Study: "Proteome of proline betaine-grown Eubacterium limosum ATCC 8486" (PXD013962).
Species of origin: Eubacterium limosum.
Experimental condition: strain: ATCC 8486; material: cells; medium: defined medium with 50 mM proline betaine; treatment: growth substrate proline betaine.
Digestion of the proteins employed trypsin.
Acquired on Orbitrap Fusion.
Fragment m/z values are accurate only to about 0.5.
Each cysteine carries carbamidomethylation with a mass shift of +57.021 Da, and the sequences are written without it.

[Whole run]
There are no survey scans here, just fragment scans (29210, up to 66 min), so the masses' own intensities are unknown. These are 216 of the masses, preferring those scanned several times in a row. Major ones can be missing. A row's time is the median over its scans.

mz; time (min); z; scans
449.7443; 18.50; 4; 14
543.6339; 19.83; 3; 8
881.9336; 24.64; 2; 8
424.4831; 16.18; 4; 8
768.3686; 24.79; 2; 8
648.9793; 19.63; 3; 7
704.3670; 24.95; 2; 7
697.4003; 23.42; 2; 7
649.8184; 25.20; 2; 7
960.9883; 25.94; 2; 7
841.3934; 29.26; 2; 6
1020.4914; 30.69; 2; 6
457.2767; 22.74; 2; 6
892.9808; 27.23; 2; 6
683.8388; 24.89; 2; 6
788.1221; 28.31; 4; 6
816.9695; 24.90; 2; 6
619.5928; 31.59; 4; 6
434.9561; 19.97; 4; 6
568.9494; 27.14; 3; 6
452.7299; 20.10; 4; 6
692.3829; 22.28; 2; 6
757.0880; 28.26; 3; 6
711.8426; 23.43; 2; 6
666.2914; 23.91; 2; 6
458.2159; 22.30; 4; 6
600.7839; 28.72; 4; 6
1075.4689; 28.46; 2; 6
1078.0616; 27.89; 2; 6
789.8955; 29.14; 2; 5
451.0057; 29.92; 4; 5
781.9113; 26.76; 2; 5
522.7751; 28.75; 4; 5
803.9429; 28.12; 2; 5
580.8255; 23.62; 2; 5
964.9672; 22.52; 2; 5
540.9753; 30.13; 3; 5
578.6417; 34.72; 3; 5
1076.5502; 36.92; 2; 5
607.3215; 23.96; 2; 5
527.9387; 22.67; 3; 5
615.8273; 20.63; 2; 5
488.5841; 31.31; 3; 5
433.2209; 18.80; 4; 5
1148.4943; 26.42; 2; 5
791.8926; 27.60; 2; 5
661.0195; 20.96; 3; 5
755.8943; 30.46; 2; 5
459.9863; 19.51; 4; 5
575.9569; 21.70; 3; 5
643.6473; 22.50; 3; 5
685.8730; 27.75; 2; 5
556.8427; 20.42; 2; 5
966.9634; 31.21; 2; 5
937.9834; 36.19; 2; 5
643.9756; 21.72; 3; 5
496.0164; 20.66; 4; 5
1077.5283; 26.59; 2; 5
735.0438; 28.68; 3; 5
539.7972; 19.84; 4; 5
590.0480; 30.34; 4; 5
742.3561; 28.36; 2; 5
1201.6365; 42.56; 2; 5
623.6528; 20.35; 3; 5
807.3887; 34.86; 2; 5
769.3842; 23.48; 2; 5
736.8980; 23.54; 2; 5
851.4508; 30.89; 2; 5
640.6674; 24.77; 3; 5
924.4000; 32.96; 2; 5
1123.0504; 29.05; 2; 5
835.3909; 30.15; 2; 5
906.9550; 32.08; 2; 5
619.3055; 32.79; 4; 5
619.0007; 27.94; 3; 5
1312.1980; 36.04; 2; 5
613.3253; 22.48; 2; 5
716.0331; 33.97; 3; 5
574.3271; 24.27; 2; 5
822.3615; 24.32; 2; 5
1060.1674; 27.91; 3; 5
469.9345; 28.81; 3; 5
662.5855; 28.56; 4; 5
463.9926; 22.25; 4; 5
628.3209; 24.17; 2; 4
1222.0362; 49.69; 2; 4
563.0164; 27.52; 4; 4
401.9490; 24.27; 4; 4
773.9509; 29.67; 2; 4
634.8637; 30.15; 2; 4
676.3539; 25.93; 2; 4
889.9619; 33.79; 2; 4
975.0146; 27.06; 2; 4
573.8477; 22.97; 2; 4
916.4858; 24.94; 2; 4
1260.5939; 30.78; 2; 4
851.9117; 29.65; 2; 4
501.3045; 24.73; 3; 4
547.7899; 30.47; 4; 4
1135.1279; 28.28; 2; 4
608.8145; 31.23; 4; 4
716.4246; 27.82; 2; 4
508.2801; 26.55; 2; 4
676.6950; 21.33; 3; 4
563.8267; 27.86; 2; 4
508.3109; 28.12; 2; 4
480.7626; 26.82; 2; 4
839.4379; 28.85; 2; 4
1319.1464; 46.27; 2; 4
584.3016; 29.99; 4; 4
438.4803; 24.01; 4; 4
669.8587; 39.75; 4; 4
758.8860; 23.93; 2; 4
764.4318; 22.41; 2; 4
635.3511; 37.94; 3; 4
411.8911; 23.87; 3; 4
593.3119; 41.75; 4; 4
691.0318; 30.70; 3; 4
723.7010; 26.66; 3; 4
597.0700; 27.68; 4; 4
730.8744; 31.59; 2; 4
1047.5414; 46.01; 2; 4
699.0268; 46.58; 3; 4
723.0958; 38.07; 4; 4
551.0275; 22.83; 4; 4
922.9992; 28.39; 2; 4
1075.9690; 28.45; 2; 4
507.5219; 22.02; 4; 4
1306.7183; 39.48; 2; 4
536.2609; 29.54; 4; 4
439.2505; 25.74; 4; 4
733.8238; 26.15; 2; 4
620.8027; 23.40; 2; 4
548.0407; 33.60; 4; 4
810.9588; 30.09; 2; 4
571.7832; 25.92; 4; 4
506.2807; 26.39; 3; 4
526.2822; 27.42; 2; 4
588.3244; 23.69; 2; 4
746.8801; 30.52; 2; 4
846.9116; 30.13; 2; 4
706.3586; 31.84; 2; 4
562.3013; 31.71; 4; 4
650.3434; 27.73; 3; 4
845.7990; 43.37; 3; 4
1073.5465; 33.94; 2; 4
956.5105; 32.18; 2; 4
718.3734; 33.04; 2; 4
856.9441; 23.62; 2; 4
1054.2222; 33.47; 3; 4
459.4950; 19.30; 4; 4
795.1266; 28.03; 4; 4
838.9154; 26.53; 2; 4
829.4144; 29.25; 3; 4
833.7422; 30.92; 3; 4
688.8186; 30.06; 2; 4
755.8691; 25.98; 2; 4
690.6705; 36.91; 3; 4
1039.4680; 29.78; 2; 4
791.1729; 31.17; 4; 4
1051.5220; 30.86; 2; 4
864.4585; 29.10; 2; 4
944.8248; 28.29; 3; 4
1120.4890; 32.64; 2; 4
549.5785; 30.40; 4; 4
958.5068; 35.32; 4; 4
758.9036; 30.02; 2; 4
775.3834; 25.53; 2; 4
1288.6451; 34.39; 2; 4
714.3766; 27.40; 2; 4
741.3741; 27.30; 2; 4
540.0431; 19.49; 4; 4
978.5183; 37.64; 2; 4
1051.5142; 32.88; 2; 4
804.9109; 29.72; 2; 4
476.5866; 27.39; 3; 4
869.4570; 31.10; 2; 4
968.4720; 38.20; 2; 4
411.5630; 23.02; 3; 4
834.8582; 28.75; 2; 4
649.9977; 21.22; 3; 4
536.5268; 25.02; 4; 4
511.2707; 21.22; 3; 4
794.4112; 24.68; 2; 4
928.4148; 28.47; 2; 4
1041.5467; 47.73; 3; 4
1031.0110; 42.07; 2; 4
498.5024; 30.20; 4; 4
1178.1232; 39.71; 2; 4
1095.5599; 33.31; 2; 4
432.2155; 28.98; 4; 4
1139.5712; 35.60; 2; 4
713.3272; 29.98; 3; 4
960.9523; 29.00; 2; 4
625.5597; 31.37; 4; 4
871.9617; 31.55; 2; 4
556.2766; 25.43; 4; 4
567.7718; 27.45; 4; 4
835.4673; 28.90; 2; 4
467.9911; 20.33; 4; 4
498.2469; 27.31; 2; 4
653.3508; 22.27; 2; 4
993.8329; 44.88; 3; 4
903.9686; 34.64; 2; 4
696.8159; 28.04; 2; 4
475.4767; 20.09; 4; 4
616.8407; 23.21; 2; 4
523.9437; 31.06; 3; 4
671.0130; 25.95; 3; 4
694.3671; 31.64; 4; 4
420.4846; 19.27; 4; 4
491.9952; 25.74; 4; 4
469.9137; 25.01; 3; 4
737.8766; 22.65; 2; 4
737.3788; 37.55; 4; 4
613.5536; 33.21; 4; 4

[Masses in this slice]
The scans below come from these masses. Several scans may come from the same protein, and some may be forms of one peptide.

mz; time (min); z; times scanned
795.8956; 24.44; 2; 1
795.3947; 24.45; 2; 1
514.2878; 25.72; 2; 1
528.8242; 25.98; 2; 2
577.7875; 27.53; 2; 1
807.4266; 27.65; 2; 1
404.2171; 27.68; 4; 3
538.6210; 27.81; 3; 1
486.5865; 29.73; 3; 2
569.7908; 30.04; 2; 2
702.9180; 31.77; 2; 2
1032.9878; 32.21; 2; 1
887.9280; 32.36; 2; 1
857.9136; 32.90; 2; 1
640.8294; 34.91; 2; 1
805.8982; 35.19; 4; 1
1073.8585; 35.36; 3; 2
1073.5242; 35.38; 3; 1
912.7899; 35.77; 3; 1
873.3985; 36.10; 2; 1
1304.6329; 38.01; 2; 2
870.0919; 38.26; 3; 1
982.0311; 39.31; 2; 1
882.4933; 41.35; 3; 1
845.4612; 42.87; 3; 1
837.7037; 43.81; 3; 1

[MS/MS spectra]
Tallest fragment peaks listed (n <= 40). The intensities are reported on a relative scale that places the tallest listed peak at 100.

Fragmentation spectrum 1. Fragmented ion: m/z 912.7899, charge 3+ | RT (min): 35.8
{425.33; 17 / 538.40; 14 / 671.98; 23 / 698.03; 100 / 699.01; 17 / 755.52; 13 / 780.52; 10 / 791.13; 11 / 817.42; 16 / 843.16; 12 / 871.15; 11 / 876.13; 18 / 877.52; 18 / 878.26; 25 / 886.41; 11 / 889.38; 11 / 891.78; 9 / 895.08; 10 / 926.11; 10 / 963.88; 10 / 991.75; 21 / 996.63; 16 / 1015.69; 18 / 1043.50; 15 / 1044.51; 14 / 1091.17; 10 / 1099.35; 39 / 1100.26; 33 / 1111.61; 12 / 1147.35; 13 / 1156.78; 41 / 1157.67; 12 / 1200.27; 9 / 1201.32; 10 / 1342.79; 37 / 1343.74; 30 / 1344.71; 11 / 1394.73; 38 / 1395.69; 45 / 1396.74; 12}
Interpreted peaks: y11++ (698.03), b21++ or b11 (1156.78), y11 (1394.73), b13 (1342.79), b13 iso1 (1343.74), b13++ (671.98), y17++ (991.75), y15++ (876.13), a10 (1015.69), y3 (425.33), y8 (996.63), b19++ or b10 (1043.50), y4 (538.40), b7 (755.52), y9 (1111.61), b16++ (871.15), y13++ (791.13), b20-H2O++ (1091.17), y6 (780.52), b22++ (1200.27)
ID: KLSELALCAGLGEPWDSEEILSYR
Assignment confidence: 0.90
Alternatives: n/a

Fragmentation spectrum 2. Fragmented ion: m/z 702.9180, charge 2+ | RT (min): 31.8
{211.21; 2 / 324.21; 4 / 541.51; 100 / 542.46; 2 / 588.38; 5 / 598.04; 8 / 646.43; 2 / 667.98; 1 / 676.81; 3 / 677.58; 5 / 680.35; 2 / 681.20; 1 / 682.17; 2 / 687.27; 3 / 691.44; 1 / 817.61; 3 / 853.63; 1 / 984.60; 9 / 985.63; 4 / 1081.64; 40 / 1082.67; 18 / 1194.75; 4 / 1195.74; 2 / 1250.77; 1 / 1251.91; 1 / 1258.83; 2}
Interpreted peaks: y11++ (541.51), y11 (1081.64), y11 iso1 (1082.67), y10 (984.60), y12++ (598.04), y6 (588.38), b3 (324.21), y12 (1194.75), y10 iso1 (985.63), b8 (817.61), y13++ (646.43), b2 (211.21), y12 iso1 (1195.74), b13 (1258.83)
ID: LPIPPSLVGPGMVK
Assignment confidence: 0.99
Alternatives: n/a

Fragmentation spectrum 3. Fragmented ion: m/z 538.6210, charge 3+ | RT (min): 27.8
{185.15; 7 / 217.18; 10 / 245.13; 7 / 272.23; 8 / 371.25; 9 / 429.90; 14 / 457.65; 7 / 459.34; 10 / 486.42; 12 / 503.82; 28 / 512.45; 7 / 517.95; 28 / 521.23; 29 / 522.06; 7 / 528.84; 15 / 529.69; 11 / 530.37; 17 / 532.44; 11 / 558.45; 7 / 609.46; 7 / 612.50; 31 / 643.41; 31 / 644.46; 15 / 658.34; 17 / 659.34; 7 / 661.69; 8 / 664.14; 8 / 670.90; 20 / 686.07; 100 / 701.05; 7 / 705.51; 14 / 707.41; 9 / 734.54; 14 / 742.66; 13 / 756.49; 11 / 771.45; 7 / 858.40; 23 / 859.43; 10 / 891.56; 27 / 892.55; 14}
Interpreted peaks: b5 (643.41), y7 (858.40), b4 (530.37), y5 (658.34), b5 iso1 (644.46), b12++ (734.54), y7++ (429.90), y8++ (486.42), b6 (756.49), y7 iso1 (859.43), y6 (771.45), y5 iso1 (659.34), b4-H2O (512.45)
ID: RFPEIISLCDVHK
Assignment confidence: 0.99
Alternatives: n/a

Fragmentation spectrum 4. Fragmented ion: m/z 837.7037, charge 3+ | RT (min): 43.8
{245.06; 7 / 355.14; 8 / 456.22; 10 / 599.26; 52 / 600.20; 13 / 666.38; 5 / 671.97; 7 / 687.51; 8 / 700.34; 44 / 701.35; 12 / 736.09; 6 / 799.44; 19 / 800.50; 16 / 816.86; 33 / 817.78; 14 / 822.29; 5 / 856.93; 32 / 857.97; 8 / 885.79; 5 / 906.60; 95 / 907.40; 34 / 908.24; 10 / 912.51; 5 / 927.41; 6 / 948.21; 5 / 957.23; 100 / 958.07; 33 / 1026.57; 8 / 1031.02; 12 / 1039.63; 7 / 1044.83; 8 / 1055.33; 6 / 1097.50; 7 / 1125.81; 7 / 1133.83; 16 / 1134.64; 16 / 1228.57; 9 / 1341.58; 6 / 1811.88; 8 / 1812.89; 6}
Interpreted peaks: b16++ (957.23), b15++ (906.60), y5 (599.26), y6 (700.34), b14++ (856.93), y7 (799.44), b19++ (1133.83), y5 iso1 (600.20), y6 iso1 (701.35), b10 (1228.57), b15 (1811.88), b8 (1026.57), y3-H2O (355.14), b9 (1097.50), b11 (1341.58), b15 iso1 (1812.89), b7 (927.41), b12++ (736.09), y8 (912.51), b16-H2O++ (948.21)
ID: IMDYDECVAMLEELVTPEQPE
Assignment confidence: 0.99
Alternatives: n/a

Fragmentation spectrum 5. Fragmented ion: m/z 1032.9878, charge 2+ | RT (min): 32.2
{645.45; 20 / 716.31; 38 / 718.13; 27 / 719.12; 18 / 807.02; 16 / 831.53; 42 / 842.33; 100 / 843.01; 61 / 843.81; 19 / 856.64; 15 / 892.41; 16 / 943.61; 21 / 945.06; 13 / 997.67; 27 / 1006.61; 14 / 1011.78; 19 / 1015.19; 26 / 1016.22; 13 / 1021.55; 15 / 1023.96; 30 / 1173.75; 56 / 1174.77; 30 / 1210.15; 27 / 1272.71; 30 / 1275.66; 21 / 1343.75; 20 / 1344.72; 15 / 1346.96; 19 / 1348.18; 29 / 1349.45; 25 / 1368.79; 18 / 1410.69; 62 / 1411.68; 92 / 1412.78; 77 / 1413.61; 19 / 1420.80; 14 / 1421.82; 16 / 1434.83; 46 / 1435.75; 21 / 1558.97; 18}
Interpreted peaks: y10 (1173.75), y6 (716.31), y10 iso1 (1174.77), y11 (1272.71), precursor-H2O++ (1023.96), b13 (1349.45), y8 (943.61), y12 (1343.75), y5 (645.45), y14 (1558.97), b9 (892.41), y12 iso1 (1344.72), b14 (1420.80)
ID: GCMGTSQAVTENIAEEIVR
Assignment confidence: 0.90
Alternatives: n/a

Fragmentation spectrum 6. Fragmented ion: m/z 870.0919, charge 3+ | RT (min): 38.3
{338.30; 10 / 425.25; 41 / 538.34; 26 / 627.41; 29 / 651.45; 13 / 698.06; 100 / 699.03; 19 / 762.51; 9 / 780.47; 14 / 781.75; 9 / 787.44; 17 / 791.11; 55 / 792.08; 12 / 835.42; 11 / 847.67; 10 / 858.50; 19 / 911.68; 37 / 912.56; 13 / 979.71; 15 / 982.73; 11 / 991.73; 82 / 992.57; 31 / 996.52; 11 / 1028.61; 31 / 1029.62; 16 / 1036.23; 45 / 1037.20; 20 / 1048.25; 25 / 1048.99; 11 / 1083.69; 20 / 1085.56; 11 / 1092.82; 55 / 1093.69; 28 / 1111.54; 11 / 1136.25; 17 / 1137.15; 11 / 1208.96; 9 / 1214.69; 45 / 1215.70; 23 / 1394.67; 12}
Relative to scan 1, the neutral mass is about 128.09 Da lighter. Shared peaks include scan 1's y4, y6, y8, y9, y11, y11++, y13++ and y17++. Moved by the same mass, divided by the ion's charge: that scan's b7 to 627.41 (b6 here), b13 to 1214.69 (b12 here), b22++ to 1136.25 (b21++ here).
Interpreted peaks: y11++ (698.06), y17++ (991.73), b20++ (1092.82), y13++ (791.11), b12 (1214.69), b19++ (1036.23), y3 (425.25), y16++ (911.68), b10 (1028.61), b6 (627.41), y4 (538.34), y18++ (1048.25), b12 iso1 (1215.70), y19++ or b20-H2O++ (1083.69), b8 (858.50), b7 (787.44), b21++ (1136.25), b10 iso1 (1029.62), b18++ (979.71), y6 (780.47), y5 (651.45), y11 (1394.67), y17-H2O++ (982.73), y8 (996.52), y9 (1111.54), b11 (1085.56), y14++ (847.67), y2 (338.30), y12++ (762.51)
ID: LSELALCAGLGEPWDSEEILSYR
Assignment confidence: 0.99
Alternatives: n/a

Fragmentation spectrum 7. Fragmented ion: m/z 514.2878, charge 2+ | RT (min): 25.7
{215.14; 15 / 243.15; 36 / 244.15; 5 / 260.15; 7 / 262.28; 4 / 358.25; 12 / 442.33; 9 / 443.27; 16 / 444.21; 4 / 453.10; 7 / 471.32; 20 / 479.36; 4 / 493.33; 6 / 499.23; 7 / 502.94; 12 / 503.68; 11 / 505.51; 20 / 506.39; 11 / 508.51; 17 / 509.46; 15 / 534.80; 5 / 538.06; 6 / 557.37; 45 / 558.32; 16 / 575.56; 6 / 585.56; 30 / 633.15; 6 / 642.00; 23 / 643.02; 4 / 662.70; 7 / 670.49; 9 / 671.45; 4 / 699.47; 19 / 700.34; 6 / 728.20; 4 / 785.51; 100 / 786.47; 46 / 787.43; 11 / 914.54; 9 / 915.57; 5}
Interpreted peaks: y7 (785.51), y7 iso1 (786.47), y5 (557.37), b2 (243.15), precursor-H2O++ (505.51), b4 (471.32), y4-NH3 or a4 (443.27), y5 iso1 (558.32), a2 (215.14), b3 (358.25), y8 (914.54), y6 (670.49), y4-H2O (442.33), y8 iso1 (915.57), y6 iso1 (671.45)
ID: IEDIPELAK
Assignment confidence: 0.99
Alternatives: n/a

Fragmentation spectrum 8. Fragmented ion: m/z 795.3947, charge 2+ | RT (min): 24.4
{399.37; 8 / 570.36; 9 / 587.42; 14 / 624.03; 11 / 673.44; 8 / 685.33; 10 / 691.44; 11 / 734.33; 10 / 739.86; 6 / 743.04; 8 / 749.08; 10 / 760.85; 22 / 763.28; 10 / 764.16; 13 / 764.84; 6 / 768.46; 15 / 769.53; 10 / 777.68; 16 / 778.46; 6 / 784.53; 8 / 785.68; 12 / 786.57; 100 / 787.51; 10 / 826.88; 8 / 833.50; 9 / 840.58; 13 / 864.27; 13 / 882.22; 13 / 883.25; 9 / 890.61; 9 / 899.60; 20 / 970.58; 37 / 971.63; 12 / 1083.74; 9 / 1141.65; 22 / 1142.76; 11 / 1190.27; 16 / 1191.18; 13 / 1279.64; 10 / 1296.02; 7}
Interpreted peaks: y9 (970.58), y8 (899.60), y7-H2O (768.46), y9 iso1 (971.63), b6 (691.44), y11++ (624.03), y6 (685.33), y5 (570.36), y10 (1083.74), b6-H2O (673.44)
ID: EVDYIALTDHNTAK
Assignment confidence: 0.99
Alternatives: n/a

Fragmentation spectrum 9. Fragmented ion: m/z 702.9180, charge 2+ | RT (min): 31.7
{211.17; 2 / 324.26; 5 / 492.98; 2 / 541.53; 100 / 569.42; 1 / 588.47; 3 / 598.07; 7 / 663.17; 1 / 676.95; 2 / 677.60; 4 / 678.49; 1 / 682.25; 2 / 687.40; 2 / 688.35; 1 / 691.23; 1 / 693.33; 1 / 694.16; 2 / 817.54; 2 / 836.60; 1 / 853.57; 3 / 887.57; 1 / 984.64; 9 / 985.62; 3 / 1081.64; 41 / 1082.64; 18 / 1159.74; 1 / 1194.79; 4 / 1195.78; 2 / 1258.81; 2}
The same precursor as scan 2 and at about the same time. Recurring here: scan 2's b8, b13, y6, y10, y11, y11++, y12 and y12++.
Interpreted peaks: y11++ (541.53), y11 (1081.64), y11 iso1 (1082.64), y10 (984.64), y12++ (598.07), b3 (324.26), y12 (1194.79), y10 iso1 (985.62), y6 (588.47), y7 (687.40), y10++ (492.98), b2 (211.17), precursor-H2O++ (694.16), y12 iso1 (1195.78), b13 (1258.81), b8 (817.54), b12 (1159.74), y7 iso1 (688.35)
ID: LPIPPSLVGPGMVK
Assignment confidence: 0.99
Alternatives: n/a

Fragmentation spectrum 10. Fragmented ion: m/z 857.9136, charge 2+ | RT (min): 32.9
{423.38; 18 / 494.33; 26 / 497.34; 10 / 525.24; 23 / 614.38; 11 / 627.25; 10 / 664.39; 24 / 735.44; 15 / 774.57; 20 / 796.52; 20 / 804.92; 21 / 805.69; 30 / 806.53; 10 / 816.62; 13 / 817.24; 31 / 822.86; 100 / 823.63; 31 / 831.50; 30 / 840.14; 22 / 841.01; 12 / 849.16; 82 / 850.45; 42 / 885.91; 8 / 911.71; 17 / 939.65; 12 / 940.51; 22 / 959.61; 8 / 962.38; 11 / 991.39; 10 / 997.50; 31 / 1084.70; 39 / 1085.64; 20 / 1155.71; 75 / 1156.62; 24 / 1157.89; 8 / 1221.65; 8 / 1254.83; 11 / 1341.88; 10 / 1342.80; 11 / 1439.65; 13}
Interpreted peaks: precursor-H2O++ (849.16), y11 (1155.71), y8 (850.45), y10 (1084.70), y9 (997.50), y4 (494.33), y11 iso1 (1156.62), y6 (664.39), y10 iso1 (1085.64), y3 (423.38), y7 (735.44), b14 (1439.65), b9-H2O (962.38), b6-NH3 (614.38), b12 (1221.65)
ID: QNMSVASFDAGLAFTR
Assignment confidence: 0.99
Alternatives: n/a

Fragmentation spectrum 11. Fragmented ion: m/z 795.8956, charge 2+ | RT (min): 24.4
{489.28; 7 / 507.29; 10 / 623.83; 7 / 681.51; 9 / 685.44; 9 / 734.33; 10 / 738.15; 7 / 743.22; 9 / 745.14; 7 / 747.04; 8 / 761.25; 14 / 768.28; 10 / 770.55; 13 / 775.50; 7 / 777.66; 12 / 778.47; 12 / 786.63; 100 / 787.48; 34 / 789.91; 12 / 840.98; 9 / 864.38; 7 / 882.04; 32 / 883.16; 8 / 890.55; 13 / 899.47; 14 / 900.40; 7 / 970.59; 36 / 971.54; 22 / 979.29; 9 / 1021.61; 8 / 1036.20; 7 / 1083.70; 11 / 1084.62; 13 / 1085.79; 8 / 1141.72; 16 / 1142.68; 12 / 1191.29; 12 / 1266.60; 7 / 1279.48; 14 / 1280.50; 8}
Interpreted peaks: precursor-H2O++ (786.63), y9 (970.59), y9 iso1 (971.54), y8 (899.47), y10 (1083.70), b4 (507.29), y6 (685.44), y12++ (681.51), b4-H2O (489.28), y11++ (623.83), y8 iso1 (900.40)
ID: EVDYIALTDHNTAK with an M+1 precursor
Assignment confidence: 0.99
Alternatives: n/a

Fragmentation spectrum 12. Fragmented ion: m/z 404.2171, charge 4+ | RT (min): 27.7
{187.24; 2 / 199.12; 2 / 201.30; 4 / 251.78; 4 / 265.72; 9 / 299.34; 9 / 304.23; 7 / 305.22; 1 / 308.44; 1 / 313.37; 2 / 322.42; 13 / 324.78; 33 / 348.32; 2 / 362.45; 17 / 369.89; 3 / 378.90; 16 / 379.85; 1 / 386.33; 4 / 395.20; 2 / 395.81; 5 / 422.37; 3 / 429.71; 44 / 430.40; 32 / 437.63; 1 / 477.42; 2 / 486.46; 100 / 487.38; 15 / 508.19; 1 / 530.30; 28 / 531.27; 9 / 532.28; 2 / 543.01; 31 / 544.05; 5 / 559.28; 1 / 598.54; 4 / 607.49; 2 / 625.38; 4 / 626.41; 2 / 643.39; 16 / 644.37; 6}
The same neutral mass as scan 3, in a different charge state and at about the same time. Recurring here: scan 3's b4, b5, y7++ and y8++.
Interpreted peaks: y8++ (486.46), y7++ (429.71), y8+++ (324.78), y9++ (543.01), b4 (530.30), y9+++ (362.45), b6++ (378.90), b5 (643.39), b5++ (322.42), b4++ (265.72), b4 iso1 (531.27), b2 (304.23), b5 iso1 (644.37), y6++ (386.33), b3++ (201.30), b5-H2O (625.38), b6-H2O++ (369.89), b7++ (422.37), b5-H2O iso1 (626.41)
ID: RFPEIISLCDVHK
Assignment confidence: 0.99
Alternatives: n/a

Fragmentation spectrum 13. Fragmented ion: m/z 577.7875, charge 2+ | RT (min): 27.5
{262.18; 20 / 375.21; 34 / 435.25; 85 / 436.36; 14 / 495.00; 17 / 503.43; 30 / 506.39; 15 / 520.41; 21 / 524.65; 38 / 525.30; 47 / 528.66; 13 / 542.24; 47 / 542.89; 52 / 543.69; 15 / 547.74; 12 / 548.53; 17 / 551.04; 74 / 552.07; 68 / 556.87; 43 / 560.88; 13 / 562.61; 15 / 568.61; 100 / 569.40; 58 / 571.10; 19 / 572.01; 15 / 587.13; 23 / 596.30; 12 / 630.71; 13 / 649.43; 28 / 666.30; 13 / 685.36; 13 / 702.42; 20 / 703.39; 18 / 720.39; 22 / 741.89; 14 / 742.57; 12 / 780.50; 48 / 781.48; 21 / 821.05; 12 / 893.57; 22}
Interpreted peaks: precursor-H2O++ (568.61), y3 (435.25), y6 (780.50), b3 (375.21), y5 (649.43), y7 (893.57), b6 (720.39), y6 iso1 (781.48), b6-H2O (702.42), b2 (262.18), y4 (548.53), b4 (506.39), y3 iso1 (436.36)
ID: M[Oxidation]NLMTIPYR
Assignment confidence: 0.99
Alternatives: n/a

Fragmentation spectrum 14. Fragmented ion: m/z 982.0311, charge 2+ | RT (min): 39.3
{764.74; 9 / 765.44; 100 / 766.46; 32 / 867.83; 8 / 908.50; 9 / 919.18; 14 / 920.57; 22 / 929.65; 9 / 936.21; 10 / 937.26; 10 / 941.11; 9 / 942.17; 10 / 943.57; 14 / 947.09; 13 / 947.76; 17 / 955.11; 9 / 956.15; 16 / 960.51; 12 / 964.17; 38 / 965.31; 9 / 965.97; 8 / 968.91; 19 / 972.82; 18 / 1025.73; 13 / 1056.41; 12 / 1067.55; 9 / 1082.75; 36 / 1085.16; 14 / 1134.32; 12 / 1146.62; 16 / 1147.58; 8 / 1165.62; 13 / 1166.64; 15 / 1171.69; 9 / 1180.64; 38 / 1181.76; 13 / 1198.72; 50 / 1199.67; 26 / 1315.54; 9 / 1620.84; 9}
Interpreted peaks: y7 (765.44), b11 (1198.72), b11-H2O (1180.64), y10 (1082.75), y7 iso1 (766.46), b11 iso1 (1199.67), b9-H2O (920.57), y9 (1025.73), b11-H2O iso1 (1181.76), b15 (1620.84), b10-H2O (1067.55)
ID: SYSIMVSLGFIPPDLPVK
Assignment confidence: 0.90
Alternatives: n/a

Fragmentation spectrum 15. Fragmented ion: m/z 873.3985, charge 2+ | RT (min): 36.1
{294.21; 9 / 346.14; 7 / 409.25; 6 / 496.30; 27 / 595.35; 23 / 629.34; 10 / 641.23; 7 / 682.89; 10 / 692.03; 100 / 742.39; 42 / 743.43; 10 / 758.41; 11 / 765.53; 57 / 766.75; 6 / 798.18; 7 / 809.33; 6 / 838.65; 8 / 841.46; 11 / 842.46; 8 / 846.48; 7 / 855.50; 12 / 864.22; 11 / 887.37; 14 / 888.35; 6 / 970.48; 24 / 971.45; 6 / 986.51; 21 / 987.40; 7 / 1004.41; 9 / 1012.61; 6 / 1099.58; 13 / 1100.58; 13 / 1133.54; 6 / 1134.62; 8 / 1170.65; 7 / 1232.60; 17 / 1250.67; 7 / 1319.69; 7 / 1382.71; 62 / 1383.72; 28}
Interpreted peaks: y12++ (692.03), y12 (1382.71), y13++ (765.53), y6 (742.39), y12 iso1 (1383.72), y4 (496.30), y8 (970.48), y5 (595.35), b9-H2O (986.51), b11-H2O (1232.60), b8-H2O (887.37), y9 (1099.58), precursor-H2O++ (864.22), b7-H2O (758.41), y7 (841.46), b6-H2O (629.34), y6 iso1 (743.43), y12-H2O++ (682.89), y2 (294.21), b9 (1004.41), y10 (1170.65), b12-H2O (1319.69), b9-H2O iso1 (987.40), b11 (1250.67), b3-H2O (346.14), y8 iso1 (971.45), b10-H2O (1133.54), b8-H2O iso1 (888.35), y3 (409.25)
ID: ESFPDAEEVFVSDFK
Assignment confidence: 0.99
Alternatives: n/a

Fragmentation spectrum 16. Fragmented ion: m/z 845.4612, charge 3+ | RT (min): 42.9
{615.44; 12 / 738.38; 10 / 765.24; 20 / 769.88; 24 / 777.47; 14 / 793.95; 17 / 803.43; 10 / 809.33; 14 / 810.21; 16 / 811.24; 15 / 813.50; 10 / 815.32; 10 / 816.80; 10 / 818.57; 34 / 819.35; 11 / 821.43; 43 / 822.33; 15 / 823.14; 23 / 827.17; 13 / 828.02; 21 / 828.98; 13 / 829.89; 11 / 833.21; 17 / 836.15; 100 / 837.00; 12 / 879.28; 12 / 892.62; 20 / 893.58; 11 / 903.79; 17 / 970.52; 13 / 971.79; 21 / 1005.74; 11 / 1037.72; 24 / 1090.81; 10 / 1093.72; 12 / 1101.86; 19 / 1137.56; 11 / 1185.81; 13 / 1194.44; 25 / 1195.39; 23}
Interpreted peaks: b22++ (1194.44), b19++ (1037.72), y8 (892.62), b14++ (765.24), y7 (777.47), b16++ (879.28), y9 (1005.74), b21++ (1137.56), y8 iso1 (893.58)
ID: ALVITDKPLM[Oxidation]EMGLLDGFLEALK with an M+1 precursor
Assignment confidence: 0.45
Alternatives: ALVITDKPLMEM[Oxidation]GLLDGFLEALK with an M+1 precursor - 0.40
The doubt is over which residue is modified.

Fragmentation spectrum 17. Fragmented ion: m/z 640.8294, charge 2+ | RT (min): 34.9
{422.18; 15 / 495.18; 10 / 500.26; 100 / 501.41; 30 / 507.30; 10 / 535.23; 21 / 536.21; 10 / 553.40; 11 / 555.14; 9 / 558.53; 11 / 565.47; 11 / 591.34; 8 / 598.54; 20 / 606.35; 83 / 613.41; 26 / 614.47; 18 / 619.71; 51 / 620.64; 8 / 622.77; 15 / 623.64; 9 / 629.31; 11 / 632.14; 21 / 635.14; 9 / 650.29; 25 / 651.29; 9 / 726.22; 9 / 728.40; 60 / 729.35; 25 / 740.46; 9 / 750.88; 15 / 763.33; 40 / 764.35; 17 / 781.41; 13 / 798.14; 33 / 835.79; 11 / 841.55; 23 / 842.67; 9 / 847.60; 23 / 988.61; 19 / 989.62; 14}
Interpreted peaks: y4 (500.26), y6 (728.40), b6-H2O (763.33), y4 iso1 (501.41), y5 (613.41), y6 iso1 (729.35), b5-H2O (650.29), y7 (841.55), b4-H2O (535.23), precursor-H2O++ (632.14), y8 (988.61), b6-H2O iso1 (764.35), b3-H2O (422.18), y8 iso1 (989.62), b6 (781.41), b4 (553.40), b5-H2O iso1 (651.29), y7 iso1 (842.67)
ID: EYFIDLPDLR
Assignment confidence: 0.99
Alternatives: n/a

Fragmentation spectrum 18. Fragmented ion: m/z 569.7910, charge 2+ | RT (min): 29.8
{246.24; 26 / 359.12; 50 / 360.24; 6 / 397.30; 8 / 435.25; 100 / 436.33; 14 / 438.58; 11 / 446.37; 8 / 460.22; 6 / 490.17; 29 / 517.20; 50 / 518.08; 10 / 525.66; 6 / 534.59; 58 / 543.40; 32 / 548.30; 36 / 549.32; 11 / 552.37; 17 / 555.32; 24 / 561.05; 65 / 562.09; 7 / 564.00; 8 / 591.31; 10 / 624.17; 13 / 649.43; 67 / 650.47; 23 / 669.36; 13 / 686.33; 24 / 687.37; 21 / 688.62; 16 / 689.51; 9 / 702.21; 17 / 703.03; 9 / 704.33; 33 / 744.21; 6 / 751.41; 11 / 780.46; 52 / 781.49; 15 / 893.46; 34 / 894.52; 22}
Compared with scan 13, this peptide measures about 15.99 Da lighter. Shared peaks include that scan's y3, y4, y5, y6 and y7. Shifted by that mass: that scan's b3 to 359.12, b4 to 490.17, b6 to 704.33.
Interpreted peaks: y3 (435.25), y5 (649.43), precursor-H2O++ (561.05), y6 (780.46), b3 (359.12), y4 (548.30), y7 (893.46), b6 (704.33), b4 (490.17), b6-H2O (686.33), y5 iso1 (650.47), y7 iso1 (894.52), y6 iso1 (781.49), y3 iso1 (436.33), y4 iso1 (549.32), b5 (591.31), b3 iso1 (360.24)
ID: MNLMTIPYR
Assignment confidence: 0.99
Alternatives: n/a

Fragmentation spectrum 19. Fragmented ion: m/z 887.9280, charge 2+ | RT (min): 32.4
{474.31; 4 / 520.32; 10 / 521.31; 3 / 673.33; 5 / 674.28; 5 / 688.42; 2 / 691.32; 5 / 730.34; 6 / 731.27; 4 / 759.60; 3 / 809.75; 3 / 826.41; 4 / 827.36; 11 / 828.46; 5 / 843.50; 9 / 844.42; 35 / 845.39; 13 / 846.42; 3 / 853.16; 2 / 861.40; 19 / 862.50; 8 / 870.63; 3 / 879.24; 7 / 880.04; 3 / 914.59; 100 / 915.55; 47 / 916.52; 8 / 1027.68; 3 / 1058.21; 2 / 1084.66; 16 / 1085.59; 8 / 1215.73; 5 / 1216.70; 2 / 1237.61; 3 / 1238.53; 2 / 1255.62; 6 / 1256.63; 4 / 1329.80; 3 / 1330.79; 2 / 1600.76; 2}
Interpreted peaks: y8 (914.59), y8 iso1 (915.55), b8-NH3 (844.42), b8 (861.40), y10 (1084.66), b8-NH3 iso1 (845.39), b8-H2O (843.50), b8 iso1 (862.50), y10 iso1 (1085.59), b7-H2O (730.34), b6-NH3 (674.28), b6-H2O (673.33), b6 (691.32), y11 (1215.73), y4 (474.31), y9 (1027.68), y12 (1329.80), y6 (688.42), y11 iso1 (1216.70), y12 iso1 (1330.79), b15 (1600.76)
ID: EMNANMGIPETIDALR
Assignment confidence: 0.99
Alternatives: n/a

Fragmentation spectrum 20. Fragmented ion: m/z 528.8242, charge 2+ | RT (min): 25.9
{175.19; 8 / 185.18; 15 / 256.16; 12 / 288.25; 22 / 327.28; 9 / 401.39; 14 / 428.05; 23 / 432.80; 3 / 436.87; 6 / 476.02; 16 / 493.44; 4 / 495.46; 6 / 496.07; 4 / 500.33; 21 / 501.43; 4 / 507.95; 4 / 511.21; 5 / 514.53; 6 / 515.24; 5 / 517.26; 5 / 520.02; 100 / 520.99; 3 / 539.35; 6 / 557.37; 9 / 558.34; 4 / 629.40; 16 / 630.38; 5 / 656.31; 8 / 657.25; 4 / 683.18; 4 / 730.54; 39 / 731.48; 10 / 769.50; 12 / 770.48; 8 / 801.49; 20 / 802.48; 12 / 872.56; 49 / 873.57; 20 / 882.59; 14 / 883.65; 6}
Interpreted peaks: precursor-H2O++ (520.02), y8 (872.56), y6 (730.54), y2 (288.25), y4 (500.33), y7 (801.49), y8 iso1 (873.57), y5 (629.40), b2 (185.18), y3 or y7++ (401.39), b9 (882.59), b3 (256.16), b8 (769.50), y7 iso1 (802.48), y6 iso1 (731.48), b6 (557.37), b4 (327.28), b7 (656.31), y1 (175.19), y8++ (436.87), b6-H2O (539.35), b9 iso1 (883.65), y5 iso1 (630.38), y4 iso1 (501.43), y9++ (493.44), b6 iso1 (558.34), b7 iso1 (657.25)
ID: ALAATEVIIR
Assignment confidence: 0.99
Alternatives: n/a

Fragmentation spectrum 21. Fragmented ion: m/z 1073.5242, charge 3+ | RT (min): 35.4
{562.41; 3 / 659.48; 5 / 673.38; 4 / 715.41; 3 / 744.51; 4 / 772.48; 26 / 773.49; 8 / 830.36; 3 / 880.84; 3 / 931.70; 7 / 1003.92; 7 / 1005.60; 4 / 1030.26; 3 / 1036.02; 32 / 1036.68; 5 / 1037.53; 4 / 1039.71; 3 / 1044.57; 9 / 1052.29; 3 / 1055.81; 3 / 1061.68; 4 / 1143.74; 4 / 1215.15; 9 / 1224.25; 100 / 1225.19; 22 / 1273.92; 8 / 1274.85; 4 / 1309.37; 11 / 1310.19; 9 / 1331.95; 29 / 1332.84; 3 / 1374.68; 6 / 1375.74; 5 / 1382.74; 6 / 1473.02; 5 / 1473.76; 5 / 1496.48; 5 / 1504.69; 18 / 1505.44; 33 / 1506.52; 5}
Interpreted peaks: y24++ (1224.25), y30+++ (1036.02), b7 (772.48), y29++ (1504.69), y26++ (1309.37), y9 (1044.57), y24-H2O++ (1215.15), y25++ (1273.92), b7 iso1 (773.49), y17++ (931.70), y27++ (1382.74), y12 (1374.68), y13 (1473.76), y12 iso1 (1375.74), y10 (1143.74), b6 (673.38), y7 (830.36), y6 (715.41)
ID: LPPFFAVPTTAGTGSEATVCAVITDTSNHEK
Assignment confidence: 0.90
Alternatives: n/a

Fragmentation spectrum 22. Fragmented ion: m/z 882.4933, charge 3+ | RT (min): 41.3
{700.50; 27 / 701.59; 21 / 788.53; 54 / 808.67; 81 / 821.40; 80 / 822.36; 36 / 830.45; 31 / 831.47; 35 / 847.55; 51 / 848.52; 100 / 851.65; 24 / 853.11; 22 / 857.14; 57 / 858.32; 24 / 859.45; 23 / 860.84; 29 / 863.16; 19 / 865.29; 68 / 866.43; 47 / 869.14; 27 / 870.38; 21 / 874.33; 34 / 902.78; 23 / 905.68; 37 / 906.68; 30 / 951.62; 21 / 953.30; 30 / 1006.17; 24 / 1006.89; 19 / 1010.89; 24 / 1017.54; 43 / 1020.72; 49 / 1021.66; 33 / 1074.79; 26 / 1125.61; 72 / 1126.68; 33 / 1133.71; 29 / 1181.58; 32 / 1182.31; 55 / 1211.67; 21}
Interpreted peaks: y7 (848.52), y22+++ (821.40), y21+++ (788.53), y9 (1020.72), y18++ (1017.54), y8 (905.68), y9 iso1 (1021.66), y21++ (1181.58), y17++ (953.30), y10 (1133.71), b13++ (700.50), y19++ (1074.79), b9 (951.62), b11 (1211.67)
ID: ALVITDKPLMEMGLLDGFLEALKK
Assignment confidence: 0.99
Alternatives: n/a

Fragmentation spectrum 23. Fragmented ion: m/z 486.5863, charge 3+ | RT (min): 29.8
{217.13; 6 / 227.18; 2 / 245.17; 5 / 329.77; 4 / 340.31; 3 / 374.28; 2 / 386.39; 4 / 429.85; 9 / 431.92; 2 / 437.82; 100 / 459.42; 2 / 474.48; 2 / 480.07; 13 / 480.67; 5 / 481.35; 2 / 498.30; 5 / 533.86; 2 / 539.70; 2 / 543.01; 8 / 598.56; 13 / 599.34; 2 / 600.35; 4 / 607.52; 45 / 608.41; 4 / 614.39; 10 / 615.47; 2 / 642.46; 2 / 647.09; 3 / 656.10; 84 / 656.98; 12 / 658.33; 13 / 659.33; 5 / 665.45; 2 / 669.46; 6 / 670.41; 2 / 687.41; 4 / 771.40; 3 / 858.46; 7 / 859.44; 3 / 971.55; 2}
Relative to scan 12, the neutral mass is about 156.10 Da lighter. Recurring here: scan 12's y6++, y7++ and y9++. Moved by the same mass: that scan's b4 to 374.28 (b3 here).
Interpreted peaks: y11+++ (437.82), y11++ (656.10), y10++ (607.52), y5 (658.33), y10-H2O++ (598.56), y7++ (429.85), y9++ (543.01), y7 (858.46), b6-H2O (669.46), a2 (217.13), y5 iso1 (659.33), b2 (245.17), y4 (498.30), y5++ (329.77), b5 (600.35), y6++ (386.39), b6 (687.41), y6 (771.40), y7 iso1 (859.44), b3 (374.28), b2-H2O (227.18), y8 (971.55), b6-H2O iso1 (670.41)
ID: FPEIISLCDVHK
Assignment confidence: 0.99
Alternatives: n/a

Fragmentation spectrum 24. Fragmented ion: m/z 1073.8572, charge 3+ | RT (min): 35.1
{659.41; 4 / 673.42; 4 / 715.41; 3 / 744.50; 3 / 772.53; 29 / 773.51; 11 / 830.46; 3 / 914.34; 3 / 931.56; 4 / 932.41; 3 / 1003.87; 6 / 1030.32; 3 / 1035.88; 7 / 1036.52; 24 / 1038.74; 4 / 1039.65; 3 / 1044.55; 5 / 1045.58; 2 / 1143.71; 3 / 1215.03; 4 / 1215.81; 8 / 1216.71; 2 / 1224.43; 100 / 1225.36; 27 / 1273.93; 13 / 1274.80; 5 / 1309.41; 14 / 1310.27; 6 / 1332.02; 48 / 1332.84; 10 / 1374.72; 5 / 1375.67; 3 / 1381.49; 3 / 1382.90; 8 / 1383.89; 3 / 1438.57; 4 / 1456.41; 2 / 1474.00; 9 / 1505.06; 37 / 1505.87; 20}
Interpreted peaks: y24++ (1224.43), y29++ (1505.06), b7 (772.53), y30+++ (1036.52), y26++ (1309.41), y25++ (1273.93), b7 iso1 (773.51), b21++ (1038.74), b6 (673.42)
ID: LPPFFAVPTTAGTGSEATVCAVITDTSN[Deamidated]HEK
Assignment confidence: 0.20
Alternatives: LPPFFAVPTTAGTGSEATVCAVITDTSNHEK with an M+1 precursor - 0.15
Deamidation and a 13C precursor both add about 1 Da.

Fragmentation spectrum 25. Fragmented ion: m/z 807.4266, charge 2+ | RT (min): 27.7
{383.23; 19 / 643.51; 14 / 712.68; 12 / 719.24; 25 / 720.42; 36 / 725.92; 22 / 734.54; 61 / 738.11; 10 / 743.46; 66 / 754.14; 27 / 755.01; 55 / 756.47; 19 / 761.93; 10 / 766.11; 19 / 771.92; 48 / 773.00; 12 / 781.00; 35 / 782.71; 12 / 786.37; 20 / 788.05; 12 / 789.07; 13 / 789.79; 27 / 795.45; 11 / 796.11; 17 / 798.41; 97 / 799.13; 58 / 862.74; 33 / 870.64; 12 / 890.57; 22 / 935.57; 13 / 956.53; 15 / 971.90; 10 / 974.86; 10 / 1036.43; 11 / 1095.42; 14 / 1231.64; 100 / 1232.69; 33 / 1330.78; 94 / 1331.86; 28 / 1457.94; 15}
Same neutral mass as scan 3, at another charge and at about the same time. Recurring here: scan 3's b5, b6 and b12++.
Interpreted peaks: b10 (1231.64), precursor-H2O++ (798.41), b11 (1330.78), b12++ (734.54), y12-H2O++ (720.42), b10 iso1 (1232.69), b11 iso1 (1331.86), y3 or b3-H2O (383.23), b6 (756.47), y12 (1457.94), b8 (956.53), b5 (643.51)
ID: RFPEIISLCDVHK
Assignment confidence: 0.99
Alternatives: n/a

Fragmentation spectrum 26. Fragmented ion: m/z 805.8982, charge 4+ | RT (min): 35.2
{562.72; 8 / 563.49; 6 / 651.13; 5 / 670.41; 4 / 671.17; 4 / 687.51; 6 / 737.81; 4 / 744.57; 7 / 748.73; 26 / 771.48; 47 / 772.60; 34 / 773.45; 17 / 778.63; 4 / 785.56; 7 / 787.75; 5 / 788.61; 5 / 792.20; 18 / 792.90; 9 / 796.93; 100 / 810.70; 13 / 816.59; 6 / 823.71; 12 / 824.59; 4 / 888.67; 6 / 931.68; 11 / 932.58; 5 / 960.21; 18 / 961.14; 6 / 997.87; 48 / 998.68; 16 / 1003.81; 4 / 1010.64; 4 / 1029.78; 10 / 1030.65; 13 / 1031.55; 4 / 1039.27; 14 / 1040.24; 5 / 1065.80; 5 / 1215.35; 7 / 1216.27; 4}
Interpreted peaks: y18++ (960.21), y20++ (1039.27), y15++ (823.71), y17++ (931.68), y19++ (1010.64)
ID: LPPFFAVPTTAGTGSEATVCAVITDTSNHEK with an M+2 precursor
Assignment confidence: 0.85
Alternatives: n/a

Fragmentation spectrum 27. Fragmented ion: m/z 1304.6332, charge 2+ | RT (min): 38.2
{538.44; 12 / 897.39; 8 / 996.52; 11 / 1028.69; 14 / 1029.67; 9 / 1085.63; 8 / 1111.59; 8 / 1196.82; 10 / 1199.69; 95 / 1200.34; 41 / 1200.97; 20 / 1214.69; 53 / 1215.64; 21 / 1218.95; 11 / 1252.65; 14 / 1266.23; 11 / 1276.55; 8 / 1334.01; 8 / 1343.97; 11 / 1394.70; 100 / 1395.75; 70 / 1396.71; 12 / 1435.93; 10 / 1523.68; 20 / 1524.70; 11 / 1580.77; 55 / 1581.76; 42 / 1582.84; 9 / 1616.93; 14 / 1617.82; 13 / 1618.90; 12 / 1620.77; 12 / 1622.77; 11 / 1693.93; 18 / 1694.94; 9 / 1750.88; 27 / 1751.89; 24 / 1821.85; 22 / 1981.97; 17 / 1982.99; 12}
Same neutral mass as scan 6, at another charge and at about the same time. The peaks in common include that scan's b10, b11, b12, y4, y8, y9 and y11.
Interpreted peaks: y11 (1394.70), y11 iso1 (1395.75), y13 (1580.77), b12 (1214.69), y13 iso1 (1581.76), y15 (1750.88), y15 iso1 (1751.89), y16 (1821.85), b12 iso1 (1215.64), y12 (1523.68), y14 (1693.93), y17 (1981.97), b10 (1028.69), y4 (538.44), y17 iso1 (1982.99), y12 iso1 (1524.70), y8 (996.52), b10 iso1 (1029.67), y14 iso1 (1694.94), b11 (1085.63), y9 (1111.59), b9-H2O (897.39)
ID: LSELALCAGLGEPWDSEEILSYR
Assignment confidence: 0.90
Alternatives: n/a

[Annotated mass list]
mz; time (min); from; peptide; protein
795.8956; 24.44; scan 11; EVDYIALTDHNTAK with an M+1 precursor; Histidinol-phosphatase (A0AAC9QV27)
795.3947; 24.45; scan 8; EVDYIALTDHNTAK; Histidinol-phosphatase (A0AAC9QV27)
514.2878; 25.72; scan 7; IEDIPELAK; Alcohol dehydrogenase (A0AAC9QWA4)
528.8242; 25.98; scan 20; ALAATEVIIR; Alcohol dehydrogenase (A0AAC9QWA4)
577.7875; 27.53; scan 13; M[Oxidation]NLMTIPYR; Alcohol dehydrogenase (A0AAC9QWA4)
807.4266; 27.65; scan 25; RFPEIISLCDVHK; Alcohol dehydrogenase (A0AAC9QWA4)
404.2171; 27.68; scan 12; RFPEIISLCDVHK; Alcohol dehydrogenase (A0AAC9QWA4)
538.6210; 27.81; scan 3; RFPEIISLCDVHK; Alcohol dehydrogenase (A0AAC9QWA4)
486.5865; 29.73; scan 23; FPEIISLCDVHK; Alcohol dehydrogenase (A0AAC9QWA4)
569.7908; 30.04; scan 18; MNLMTIPYR; Alcohol dehydrogenase (A0AAC9QWA4)
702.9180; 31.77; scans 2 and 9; LPIPPSLVGPGMVK; Alcohol dehydrogenase (A0AAC9QWA4)
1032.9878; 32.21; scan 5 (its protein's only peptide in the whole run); GCMGTSQAVTENIAEEIVR; AMMECR1 domain-containing protein (A0AAC9QRS2) (rests on one peptide)
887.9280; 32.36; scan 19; EMNANMGIPETIDALR; Alcohol dehydrogenase (A0AAC9QWA4)
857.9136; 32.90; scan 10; QNMSVASFDAGLAFTR; Alcohol dehydrogenase (A0AAC9QWA4)
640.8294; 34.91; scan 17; EYFIDLPDLR; Histidinol-phosphatase (A0AAC9QV27)
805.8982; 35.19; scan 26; LPPFFAVPTTAGTGSEATVCAVITDTSNHEK with an M+2 precursor; Alcohol dehydrogenase (A0AAC9QWA4)
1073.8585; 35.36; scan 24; LPPFFAVPTTAGTGSEATVCAVITDTSN[Deamidated]HEK (only a guess); Alcohol dehydrogenase (A0AAC9QWA4), if the peptide is right
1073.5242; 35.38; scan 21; LPPFFAVPTTAGTGSEATVCAVITDTSNHEK; Alcohol dehydrogenase (A0AAC9QWA4)
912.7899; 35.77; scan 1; KLSELALCAGLGEPWDSEEILSYR; Alcohol dehydrogenase (A0AAC9QWA4)
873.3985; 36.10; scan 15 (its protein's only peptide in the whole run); ESFPDAEEVFVSDFK; XdhC family protein (A0AAC9W4S6) (rests on one peptide)
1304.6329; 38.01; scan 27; LSELALCAGLGEPWDSEEILSYR; Alcohol dehydrogenase (A0AAC9QWA4)
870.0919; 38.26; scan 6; LSELALCAGLGEPWDSEEILSYR; Alcohol dehydrogenase (A0AAC9QWA4)
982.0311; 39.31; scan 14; SYSIMVSLGFIPPDLPVK; Histidinol-phosphatase (A0AAC9QV27)
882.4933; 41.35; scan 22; ALVITDKPLMEMGLLDGFLEALKK; Alcohol dehydrogenase (A0AAC9QWA4)
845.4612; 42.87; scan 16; ALVITDKPLM[Oxidation]EMGLLDGFLEALK with an M+1 precursor (only a guess); Alcohol dehydrogenase (A0AAC9QWA4), if the peptide is right
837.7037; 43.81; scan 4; IMDYDECVAMLEELVTPEQPE; Alcohol dehydrogenase (A0AAC9QWA4)

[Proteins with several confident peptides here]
- Scans 1, 2, 3, 4, 6, 7, 9, 10, 12, 13, 18, 19, 20, 21, 22, 23, 25, 26 and 27: 13 peptides of Alcohol dehydrogenase (B2M23_15170, A0AAC9QWA4). These scans cover residues 1-9, 24-74, 147-177, 233-242, 258-273, 316-339, 346-370 and 385-405 of its 405 residues. Scans 16 and 24 may belong here too.
- Scans 8, 11, 14 and 17: 3 peptides of Histidinol-phosphatase (B2M23_11910, A0AAC9QV27). These scans cover residues 35-48, 160-177 and 218-227 of its 240 residues.